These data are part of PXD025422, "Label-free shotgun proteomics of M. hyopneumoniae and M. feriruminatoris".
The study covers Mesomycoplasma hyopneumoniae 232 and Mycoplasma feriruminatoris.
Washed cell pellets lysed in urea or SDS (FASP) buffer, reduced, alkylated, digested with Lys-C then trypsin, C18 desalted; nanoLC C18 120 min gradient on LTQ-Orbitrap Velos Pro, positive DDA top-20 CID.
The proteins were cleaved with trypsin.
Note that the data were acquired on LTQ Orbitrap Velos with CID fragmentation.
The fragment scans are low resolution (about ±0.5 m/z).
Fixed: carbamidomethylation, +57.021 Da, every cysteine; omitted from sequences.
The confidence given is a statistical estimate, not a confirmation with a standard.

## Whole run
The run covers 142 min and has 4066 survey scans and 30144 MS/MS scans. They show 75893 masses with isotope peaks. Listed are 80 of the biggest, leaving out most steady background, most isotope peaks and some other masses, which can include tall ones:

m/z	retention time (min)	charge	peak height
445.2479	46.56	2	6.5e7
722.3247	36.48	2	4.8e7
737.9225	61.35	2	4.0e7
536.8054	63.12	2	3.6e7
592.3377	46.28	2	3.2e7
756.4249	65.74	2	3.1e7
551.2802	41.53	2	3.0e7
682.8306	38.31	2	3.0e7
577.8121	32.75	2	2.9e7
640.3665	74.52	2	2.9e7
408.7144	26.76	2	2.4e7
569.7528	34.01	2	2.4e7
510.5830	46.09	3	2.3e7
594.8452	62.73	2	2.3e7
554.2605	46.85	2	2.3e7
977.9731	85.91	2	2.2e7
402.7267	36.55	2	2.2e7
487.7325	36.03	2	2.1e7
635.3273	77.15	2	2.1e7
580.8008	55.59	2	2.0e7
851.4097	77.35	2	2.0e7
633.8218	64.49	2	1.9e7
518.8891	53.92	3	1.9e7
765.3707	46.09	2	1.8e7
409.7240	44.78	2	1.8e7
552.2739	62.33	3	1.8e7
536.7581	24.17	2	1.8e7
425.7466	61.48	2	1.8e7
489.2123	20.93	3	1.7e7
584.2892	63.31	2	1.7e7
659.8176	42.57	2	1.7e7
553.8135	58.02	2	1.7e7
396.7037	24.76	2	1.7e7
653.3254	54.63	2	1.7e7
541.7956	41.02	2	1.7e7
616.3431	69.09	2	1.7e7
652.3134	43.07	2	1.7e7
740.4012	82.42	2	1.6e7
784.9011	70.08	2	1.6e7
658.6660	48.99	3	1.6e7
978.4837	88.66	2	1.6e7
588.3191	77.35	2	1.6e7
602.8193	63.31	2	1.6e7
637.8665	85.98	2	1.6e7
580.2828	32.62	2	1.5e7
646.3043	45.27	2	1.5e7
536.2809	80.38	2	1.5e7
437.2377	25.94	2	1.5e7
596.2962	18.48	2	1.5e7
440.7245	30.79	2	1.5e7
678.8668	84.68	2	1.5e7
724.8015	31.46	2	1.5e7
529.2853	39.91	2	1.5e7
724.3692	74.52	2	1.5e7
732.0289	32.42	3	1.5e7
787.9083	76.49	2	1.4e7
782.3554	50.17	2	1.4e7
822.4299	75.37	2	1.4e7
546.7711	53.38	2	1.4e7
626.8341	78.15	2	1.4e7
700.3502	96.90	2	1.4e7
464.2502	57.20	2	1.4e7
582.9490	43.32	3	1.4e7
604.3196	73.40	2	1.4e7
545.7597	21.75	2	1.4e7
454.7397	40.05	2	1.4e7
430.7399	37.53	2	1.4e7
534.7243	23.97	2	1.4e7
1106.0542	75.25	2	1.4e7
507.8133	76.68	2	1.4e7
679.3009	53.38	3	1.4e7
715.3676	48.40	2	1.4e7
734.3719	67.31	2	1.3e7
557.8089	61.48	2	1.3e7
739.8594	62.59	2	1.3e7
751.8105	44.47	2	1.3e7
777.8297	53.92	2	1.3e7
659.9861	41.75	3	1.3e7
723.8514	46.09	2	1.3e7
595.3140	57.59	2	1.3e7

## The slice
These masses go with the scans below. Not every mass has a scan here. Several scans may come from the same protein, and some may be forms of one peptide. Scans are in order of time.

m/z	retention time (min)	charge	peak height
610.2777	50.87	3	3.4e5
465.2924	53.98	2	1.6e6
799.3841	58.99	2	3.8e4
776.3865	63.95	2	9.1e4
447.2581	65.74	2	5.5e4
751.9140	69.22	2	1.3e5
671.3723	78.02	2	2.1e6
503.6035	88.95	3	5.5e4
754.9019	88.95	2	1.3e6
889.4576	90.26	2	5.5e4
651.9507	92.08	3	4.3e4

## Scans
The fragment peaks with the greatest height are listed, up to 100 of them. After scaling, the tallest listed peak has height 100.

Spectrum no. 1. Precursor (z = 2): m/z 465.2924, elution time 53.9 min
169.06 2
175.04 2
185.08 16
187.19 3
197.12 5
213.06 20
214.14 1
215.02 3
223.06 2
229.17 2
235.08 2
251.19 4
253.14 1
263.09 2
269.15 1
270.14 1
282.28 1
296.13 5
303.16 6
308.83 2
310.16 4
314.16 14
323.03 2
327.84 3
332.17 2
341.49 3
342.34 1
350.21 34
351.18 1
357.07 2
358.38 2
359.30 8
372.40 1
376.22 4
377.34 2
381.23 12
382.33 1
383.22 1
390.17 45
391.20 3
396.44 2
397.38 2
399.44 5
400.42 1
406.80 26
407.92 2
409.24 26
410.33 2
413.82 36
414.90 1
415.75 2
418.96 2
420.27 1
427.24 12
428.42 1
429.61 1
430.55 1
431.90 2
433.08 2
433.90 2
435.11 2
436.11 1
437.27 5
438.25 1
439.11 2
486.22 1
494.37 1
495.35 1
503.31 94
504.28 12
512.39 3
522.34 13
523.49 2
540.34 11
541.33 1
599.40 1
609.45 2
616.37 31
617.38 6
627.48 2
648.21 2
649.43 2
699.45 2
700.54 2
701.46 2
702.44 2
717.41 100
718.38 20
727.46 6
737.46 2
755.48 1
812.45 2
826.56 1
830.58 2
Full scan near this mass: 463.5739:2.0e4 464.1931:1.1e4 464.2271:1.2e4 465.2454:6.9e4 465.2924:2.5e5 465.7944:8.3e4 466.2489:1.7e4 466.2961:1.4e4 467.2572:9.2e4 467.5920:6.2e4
Peptide: VLTIISQR (confident)
Annotated peaks: y1 (175.04); y2 (303.16); y3 (390.17); y4 (503.31); y5 (616.37); y5²⁺ (308.83); y6 (717.41); y6²⁺ (359.30); y7 (830.58); b2 (213.06); b3 (314.16); b4 (427.24); b5 (540.34); b6 (627.48); y6-H2O²⁺ (350.21); y7-H2O (812.45); y7-H2O²⁺ (406.80); b3-H2O (296.13); b4-H2O (409.24); b5-H2O (522.34); b6-H2O (609.45); a2 (185.08); a5 (512.39); a7 (727.46); y3 M+1 (391.20); b4-H2O M+1 (410.33); b4 M+1 (428.42); y4 M+1 (504.28); b5-H2O M+1 (523.49); b5 M+1 (541.33); y5 M+1 (617.38); y6 M+1 (718.38)

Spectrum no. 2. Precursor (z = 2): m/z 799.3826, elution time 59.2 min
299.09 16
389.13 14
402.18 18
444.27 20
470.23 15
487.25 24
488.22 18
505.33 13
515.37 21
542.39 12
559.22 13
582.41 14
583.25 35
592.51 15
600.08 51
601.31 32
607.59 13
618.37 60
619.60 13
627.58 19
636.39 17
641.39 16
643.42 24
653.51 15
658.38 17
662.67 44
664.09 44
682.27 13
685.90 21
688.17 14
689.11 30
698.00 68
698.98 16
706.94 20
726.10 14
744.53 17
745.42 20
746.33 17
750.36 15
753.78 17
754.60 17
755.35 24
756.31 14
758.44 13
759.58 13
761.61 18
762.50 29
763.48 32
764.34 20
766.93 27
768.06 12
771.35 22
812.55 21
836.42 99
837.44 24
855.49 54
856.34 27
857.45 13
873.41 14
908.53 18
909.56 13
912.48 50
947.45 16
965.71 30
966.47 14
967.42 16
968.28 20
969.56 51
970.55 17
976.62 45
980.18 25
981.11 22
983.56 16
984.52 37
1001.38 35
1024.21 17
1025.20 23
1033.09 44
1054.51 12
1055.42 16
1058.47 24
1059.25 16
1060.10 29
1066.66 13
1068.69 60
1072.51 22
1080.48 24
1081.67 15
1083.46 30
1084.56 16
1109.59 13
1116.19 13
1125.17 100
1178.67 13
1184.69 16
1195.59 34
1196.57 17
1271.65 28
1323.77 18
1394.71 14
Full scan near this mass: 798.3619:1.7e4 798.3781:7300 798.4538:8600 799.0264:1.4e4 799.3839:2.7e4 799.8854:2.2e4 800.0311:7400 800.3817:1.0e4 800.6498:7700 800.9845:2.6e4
Peptide: YYSTNGGPDQILNR (probable)
Annotated peaks: y3 (402.18); y4 (515.37); y5 (643.42); y6 (758.44); y7 (855.49); y8 (912.48); y9 (969.56); y10²⁺ (542.39); y11 (1184.69); y12 (1271.65); y12²⁺ (636.39); b10 (1083.46); a2 (299.09); a4 (487.25); a6 (658.38); y7 M+1 (856.34); y9 M+1 (970.55); b10 M+1 (1084.56)

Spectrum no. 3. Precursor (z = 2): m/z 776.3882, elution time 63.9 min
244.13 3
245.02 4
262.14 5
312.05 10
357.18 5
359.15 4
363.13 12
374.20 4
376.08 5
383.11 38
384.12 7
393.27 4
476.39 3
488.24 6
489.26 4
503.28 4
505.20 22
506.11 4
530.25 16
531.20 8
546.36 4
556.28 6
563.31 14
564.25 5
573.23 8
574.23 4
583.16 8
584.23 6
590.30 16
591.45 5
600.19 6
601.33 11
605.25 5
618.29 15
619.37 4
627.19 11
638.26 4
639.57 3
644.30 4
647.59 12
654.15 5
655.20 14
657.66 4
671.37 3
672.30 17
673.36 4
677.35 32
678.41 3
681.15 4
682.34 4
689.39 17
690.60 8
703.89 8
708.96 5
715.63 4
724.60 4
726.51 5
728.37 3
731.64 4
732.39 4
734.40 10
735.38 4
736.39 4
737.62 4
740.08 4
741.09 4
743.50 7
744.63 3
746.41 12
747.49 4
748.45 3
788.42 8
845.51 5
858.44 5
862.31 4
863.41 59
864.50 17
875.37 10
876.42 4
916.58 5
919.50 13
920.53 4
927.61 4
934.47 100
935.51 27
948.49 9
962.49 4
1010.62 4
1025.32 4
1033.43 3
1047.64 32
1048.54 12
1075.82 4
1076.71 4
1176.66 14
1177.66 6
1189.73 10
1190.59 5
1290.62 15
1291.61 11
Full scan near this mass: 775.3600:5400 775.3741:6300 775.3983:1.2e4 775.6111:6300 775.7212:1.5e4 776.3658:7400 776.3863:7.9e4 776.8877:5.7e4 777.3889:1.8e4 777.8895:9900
Peptide: NFNEIAVSSNITDK (confident)
Annotated peaks: y3 (363.13); y4 (476.39); y5 (590.30); y6 (677.35); y7²⁺ (383.11); y8 (863.41); y9 (934.47); y10 (1047.64); y11 (1176.66); b3 (376.08); b4 (505.20); b5 (618.29); b6 (689.39); b7 (788.42); b8 (875.37); b9 (962.49); y5-NH3 (573.23); y7-H2O (746.41); y8-H2O (845.51); b3-NH3 (359.15); b4-NH3 (488.24); b5-H2O (600.19); b5-NH3 (601.33); b6-H2O (671.37); b6-NH3 (672.30); b8-NH3 (858.44); y12 or b12 (1290.62); b4 M+1 (506.11); y5-NH3 M+1 (574.23); y5 M+1 (591.45); b5 M+1 (619.37); b6-NH3 M+1 (673.36); y6 M+1 (678.41); y7-H2O M+1 (747.49); y8 M+1 (864.50); b8 M+1 (876.42); y9 M+1 (935.51); y10 M+1 (1048.54); y11 M+1 (1177.66)

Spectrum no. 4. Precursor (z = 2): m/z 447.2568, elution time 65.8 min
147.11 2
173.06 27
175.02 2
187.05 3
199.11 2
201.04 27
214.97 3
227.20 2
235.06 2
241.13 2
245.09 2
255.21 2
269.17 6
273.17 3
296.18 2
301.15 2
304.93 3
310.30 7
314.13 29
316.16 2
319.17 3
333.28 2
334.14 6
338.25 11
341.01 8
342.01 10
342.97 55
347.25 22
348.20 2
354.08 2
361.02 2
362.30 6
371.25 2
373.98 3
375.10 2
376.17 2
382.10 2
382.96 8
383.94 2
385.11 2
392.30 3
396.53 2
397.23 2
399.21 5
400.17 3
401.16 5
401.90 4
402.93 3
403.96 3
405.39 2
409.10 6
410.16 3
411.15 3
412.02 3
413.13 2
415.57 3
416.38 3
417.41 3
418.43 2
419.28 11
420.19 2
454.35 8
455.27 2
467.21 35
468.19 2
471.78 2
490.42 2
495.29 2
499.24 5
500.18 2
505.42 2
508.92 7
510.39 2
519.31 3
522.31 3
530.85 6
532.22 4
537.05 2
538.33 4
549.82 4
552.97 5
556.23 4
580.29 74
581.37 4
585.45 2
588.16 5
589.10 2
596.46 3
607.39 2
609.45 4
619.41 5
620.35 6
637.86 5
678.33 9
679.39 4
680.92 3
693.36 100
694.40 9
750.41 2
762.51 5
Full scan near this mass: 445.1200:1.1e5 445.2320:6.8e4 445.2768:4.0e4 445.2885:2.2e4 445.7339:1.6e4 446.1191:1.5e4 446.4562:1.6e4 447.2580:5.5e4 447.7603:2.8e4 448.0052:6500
Peptide: SLLLEYR (confident)
Annotated peaks: y1 (175.02); y2 (338.25); y3 (467.21); y4 (580.29); y5 (693.36); y5²⁺ (347.25); b2 (201.04); b3 (314.13); b5 (556.23); b5-H2O (538.33); a2 (173.06); y3 M+1 (468.19); y4 M+1 (581.37); y5 M+1 (694.40)

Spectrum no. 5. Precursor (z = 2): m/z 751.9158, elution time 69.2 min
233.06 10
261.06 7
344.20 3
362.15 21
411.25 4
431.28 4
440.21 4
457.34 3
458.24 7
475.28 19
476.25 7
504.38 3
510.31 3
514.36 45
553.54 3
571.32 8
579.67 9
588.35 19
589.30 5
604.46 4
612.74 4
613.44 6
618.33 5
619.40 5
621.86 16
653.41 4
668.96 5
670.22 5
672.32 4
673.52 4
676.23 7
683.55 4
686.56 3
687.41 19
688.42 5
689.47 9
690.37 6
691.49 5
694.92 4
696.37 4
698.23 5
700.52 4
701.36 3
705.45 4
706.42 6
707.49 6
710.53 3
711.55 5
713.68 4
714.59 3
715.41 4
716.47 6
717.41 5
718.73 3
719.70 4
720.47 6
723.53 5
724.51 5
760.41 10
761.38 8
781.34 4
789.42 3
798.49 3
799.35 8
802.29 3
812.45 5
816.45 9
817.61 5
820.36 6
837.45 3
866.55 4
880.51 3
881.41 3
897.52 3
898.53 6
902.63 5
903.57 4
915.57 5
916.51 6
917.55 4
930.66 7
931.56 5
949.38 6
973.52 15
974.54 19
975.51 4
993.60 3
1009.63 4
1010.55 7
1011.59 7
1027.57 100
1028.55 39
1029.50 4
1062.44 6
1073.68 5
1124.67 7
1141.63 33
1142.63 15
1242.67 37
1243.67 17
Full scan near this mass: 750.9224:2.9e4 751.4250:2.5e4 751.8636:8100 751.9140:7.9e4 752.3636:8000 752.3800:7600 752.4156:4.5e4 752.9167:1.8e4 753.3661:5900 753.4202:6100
Peptide: FITNPNEVILSQK (confident)
Annotated peaks: y4 (475.28); y5 (588.35); y6 (687.41); y7 (816.45); y9 (1027.57); y9²⁺ (514.36); y10 (1141.63); y11 (1242.67); y11²⁺ (621.86); b2 (261.06); b4 (476.25); b8 (915.57); y9-H2O (1009.63); b8-H2O (897.52); b9-NH3 (1011.59); a2 (233.06); y3 or b3 (362.15); y5 M+1 (589.30); y6 M+1 (688.42); y7 M+1 (817.61); y10 M+1 (1142.63); y11 M+1 (1243.67)

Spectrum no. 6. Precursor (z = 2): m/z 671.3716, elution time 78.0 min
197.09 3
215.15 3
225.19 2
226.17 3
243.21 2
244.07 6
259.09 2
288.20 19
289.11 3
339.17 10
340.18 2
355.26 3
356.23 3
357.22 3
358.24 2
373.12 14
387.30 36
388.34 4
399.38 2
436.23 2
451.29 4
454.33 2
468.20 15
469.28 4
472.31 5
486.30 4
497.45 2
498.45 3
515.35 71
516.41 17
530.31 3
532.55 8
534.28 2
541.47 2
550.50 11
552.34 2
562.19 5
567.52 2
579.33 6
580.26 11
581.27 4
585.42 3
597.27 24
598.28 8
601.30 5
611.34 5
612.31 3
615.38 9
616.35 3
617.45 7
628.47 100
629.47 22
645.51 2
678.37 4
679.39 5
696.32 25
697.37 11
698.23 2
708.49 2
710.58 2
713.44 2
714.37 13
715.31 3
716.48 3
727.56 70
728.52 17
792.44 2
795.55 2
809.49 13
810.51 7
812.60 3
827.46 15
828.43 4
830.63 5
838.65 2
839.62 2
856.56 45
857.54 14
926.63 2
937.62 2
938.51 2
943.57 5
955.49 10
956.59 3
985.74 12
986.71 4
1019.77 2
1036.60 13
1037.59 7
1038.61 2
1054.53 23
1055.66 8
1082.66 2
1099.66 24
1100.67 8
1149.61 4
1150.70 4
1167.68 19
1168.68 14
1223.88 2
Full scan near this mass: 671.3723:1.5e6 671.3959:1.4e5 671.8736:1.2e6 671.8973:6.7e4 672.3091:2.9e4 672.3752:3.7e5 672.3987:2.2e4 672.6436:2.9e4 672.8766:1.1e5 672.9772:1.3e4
Peptide: EINEEVLQVIR (confident)
Annotated peaks: y2 (288.20); y3 (387.30); y4 (515.35); y5 (628.47); y6 (727.56); y7 (856.56); y8 (985.74); y9 (1099.66); y9²⁺ (550.50); b2 (243.21); b3 (357.22); b4 (486.30); b5 (615.38); b6 (714.37); b7 (827.46); b8 (955.49); b9 (1054.53); b10 (1167.68); y5-NH3 (611.34); y6-NH3 (710.58); y7-H2O (838.65); b2-H2O (225.19); b3-H2O (339.17); b4-H2O (468.20); b5-H2O (597.27); b6-H2O (696.32); b7-H2O (809.49); b9-H2O (1036.60); b10-H2O (1149.61); a2 (215.15); y3 M+1 (388.34); y4 M+1 (516.41); b5 M+1 (616.35); y5 M+1 (629.47); b6 M+1 (715.31); y6 M+1 (728.52); b7 M+1 (828.43); y7 M+1 (857.54); b8 M+1 (956.59); y8 M+1 (986.71); b9 M+1 (1055.66); y9 M+1 (1100.67); b10 M+1 (1168.68)

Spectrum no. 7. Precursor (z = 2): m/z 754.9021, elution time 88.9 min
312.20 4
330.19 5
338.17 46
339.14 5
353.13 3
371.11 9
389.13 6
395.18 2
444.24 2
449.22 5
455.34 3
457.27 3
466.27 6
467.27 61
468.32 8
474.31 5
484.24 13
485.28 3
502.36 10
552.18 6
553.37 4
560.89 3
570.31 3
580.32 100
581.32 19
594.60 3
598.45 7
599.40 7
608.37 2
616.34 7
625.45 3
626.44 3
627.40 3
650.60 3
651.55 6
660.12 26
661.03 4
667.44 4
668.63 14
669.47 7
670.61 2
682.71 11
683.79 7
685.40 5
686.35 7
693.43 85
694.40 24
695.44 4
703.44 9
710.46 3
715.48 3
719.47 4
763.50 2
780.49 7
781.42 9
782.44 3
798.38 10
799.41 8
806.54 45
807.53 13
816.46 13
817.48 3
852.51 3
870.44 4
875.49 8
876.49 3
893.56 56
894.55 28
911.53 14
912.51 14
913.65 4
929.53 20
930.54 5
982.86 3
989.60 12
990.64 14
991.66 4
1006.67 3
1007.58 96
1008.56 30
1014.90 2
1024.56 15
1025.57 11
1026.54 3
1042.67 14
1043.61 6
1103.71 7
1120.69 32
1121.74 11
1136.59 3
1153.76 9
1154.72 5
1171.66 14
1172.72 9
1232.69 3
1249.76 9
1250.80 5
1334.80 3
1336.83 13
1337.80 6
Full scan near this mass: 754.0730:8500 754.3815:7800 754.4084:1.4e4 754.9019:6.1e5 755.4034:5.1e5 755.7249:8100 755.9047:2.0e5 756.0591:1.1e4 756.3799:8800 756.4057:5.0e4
Compared with scan 4, this peptide measures about 615.29 Da heavier. The peaks in common include scan 4's y2, y3, y4 and y5. Moved by the same mass: that scan's b2 to 816.46 (b8 here), b3 to 929.53 (b9 here), b5 to 1171.66 (b11 here).
Peptide: TASELNSLLLEYR (confident)
Annotated peaks: y2 (338.17); y3 (467.27); y4 (580.32); y5 (693.43); y6 (806.54); y7 (893.56); y8 (1007.58); y9 (1120.69); y9²⁺ (560.89); y10 (1249.76); y11 (1336.83); b4 (389.13); b5 (502.36); b6 (616.34); b7 (703.44); b8 (816.46); b9 (929.53); b10 (1042.67); b11 (1171.66); b12 (1334.80); y3-H2O (449.22); y7-H2O (875.49); y8-H2O (989.60); y8-NH3 (990.64); y9-NH3 (1103.71); y10-NH3 (1232.69); y11-H2O²⁺ (660.12); b4-H2O (371.11); b5-H2O (484.24); b7-H2O (685.40); b7-NH3 (686.35); b8-H2O (798.38); b9-H2O (911.53); b9-NH3 (912.51); b10-H2O (1024.56); a5 (474.31); y3 M+1 (468.32); y4 M+1 (581.32); y5 M+1 (694.40); y6 M+1 (807.53); b8 M+1 (817.48); y7 M+1 (894.55); b9-NH3 M+1 (913.65); b9 M+1 (930.54); y8-NH3 M+1 (991.66); y8 M+1 (1008.56); b10 M+1 (1043.61); y9 M+1 (1121.74); b11 M+1 (1172.72); y10 M+1 (1250.80); y11 M+1 (1337.80)

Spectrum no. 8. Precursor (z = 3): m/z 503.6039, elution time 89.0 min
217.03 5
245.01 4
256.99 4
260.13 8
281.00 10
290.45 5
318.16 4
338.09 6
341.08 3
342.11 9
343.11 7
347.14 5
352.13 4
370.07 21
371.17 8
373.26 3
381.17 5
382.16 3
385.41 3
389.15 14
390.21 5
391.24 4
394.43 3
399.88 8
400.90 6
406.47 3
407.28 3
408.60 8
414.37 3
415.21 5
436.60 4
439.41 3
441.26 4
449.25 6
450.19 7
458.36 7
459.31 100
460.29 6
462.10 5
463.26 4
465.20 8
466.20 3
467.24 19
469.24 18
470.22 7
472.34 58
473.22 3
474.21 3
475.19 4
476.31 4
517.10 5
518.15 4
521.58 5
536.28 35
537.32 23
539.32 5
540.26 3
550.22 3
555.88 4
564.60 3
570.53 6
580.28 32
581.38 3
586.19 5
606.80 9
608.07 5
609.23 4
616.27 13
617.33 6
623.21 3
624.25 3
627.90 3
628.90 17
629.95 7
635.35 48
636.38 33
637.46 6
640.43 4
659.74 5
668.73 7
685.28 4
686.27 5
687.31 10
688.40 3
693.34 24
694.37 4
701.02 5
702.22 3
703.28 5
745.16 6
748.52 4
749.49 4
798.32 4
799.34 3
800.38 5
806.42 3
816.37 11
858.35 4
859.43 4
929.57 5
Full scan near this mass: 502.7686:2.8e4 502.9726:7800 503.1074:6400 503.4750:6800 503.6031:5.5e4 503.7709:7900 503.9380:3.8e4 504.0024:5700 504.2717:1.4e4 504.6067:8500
Same neutral mass as scan 7, in a different charge state and at about the same time. Shared peaks include that scan's b6, b7, b8, b9, y3, y4, y5 and y6.
Peptide: TASELNSLLLEYR (confident)
Annotated peaks: y3 (467.24); y4 (580.28); y5 (693.34); y6 (806.42); b3 (260.13); b4 (389.15); b6 (616.27); b7 (703.28); b8 (816.37); b9 (929.57); b9²⁺ (465.20); b8-H2O²⁺ (399.88); y4 M+1 (581.38); b6 M+1 (617.33); y5 M+1 (694.37)

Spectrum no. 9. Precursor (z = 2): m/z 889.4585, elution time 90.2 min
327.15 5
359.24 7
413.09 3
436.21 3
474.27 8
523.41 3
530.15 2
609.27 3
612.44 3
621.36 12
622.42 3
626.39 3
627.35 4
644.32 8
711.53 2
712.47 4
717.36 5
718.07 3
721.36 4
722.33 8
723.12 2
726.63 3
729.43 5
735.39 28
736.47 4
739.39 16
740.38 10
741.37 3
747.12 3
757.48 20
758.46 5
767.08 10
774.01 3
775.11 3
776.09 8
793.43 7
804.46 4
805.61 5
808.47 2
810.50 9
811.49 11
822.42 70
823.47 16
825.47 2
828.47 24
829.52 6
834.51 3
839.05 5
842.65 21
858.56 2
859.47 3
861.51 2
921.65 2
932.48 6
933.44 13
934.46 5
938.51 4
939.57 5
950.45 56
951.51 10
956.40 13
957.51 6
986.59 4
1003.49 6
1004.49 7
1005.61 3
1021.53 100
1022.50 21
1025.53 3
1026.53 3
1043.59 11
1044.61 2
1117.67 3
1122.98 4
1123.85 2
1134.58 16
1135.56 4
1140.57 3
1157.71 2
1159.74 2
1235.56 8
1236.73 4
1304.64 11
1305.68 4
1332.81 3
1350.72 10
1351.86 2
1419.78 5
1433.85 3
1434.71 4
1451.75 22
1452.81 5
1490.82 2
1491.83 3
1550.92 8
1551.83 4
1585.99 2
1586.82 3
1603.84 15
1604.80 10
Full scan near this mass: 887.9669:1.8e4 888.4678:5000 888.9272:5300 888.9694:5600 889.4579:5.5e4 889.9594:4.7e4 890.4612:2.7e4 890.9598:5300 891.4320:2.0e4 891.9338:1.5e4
Peptide: NIVTDTLAQSNFDAIR (confident)
Annotated peaks: y3 (359.24); y4 (474.27); y5 (621.36); y6 (735.39); y7 (822.42); y8 (950.45); y9 (1021.53); y10 (1134.58); y11 (1235.56); y12 (1350.72); y13 (1451.75); y14 (1550.92); b3 (327.15); b6 (644.32); b7 (757.48); b8 (828.47); b9 (956.40); b10 (1043.59); b11 (1157.71); b12 (1304.64); b13 (1419.78); b14 (1490.82); b15 (1603.84); y7-H2O (804.46); y8-H2O (932.48); y8-NH3 (933.44); y9-H2O (1003.49); y9-NH3 (1004.49); y10-NH3 (1117.67); y13-NH3 (1434.71); y14-H2O²⁺ (767.08); b6-H2O (626.39); b6-NH3 (627.35); b7-H2O (739.39); b8-H2O (810.50); b8-NH3 (811.49); b9-H2O (938.51); b9-NH3 (939.57); b10-H2O (1025.53); b10-NH3 (1026.53); b11-NH3 (1140.57); b15-NH3 (1586.82); a7 (729.43); y5 M+1 (622.42); y6 M+1 (736.47); b7 M+1 (758.46); y7 M+1 (823.47); b8 M+1 (829.52); y8-NH3 M+1 (934.46); y8 M+1 (951.51); b9 M+1 (957.51); y9-NH3 M+1 (1005.61); y9 M+1 (1022.50); b10 M+1 (1044.61); y10 M+1 (1135.56); y11 M+1 (1236.73); b12 M+1 (1305.68); y12 M+1 (1351.86); y13 M+1 (1452.81); y14 M+1 (1551.83); b15 M+1 (1604.80)

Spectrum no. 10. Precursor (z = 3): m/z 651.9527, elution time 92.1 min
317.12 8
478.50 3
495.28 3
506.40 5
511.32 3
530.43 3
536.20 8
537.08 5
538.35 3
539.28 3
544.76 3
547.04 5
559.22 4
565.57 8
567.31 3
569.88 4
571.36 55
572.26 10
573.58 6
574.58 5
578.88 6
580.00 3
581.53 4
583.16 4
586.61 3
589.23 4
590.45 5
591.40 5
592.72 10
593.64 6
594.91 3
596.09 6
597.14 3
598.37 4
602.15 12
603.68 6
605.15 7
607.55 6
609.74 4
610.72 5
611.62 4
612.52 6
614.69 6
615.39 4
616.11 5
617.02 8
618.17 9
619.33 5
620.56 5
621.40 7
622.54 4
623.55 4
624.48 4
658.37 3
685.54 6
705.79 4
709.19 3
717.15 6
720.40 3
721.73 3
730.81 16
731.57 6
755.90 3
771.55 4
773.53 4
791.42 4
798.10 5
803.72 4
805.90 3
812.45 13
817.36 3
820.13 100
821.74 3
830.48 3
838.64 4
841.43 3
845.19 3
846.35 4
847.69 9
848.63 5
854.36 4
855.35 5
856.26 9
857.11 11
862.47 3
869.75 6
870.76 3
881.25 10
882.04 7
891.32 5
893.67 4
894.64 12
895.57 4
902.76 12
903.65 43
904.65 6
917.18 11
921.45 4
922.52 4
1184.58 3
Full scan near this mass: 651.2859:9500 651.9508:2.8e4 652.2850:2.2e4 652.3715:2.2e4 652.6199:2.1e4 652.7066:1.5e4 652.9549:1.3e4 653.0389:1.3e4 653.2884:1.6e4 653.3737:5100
Peptide: none found

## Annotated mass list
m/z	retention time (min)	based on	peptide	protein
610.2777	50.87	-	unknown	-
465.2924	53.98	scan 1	VLTIISQR	rpl29
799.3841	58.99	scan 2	YYSTNGGPDQILNR	mglA
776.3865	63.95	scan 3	NFNEIAVSSNITDK	mglA
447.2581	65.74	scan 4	SLLLEYR	rpl29
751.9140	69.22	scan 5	FITNPNEVILSQK	mglA
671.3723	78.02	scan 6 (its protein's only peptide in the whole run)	EINEEVLQVIR	rpsM (rests on one peptide)
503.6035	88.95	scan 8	TASELNSLLLEYR	rpl29
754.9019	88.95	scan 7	TASELNSLLLEYR	rpl29
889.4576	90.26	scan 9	NIVTDTLAQSNFDAIR	mglA
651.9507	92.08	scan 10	unknown	-

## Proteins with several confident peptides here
- Scans 1, 4, 7 and 8: 3 peptides of Large ribosomal subunit protein uL29 (rpl29, Q601K6, Mesomycoplasma hyopneumoniae). These scans cover residues 10-22 and 53-60 of its 121 residues.
- Scans 2, 3, 5 and 9: 4 peptides of ATP binding protein (mglA, Q600X6, Mesomycoplasma hyopneumoniae). These scans cover residues 284-299, 377-389, 530-543 and 621-634 of its 772 residues.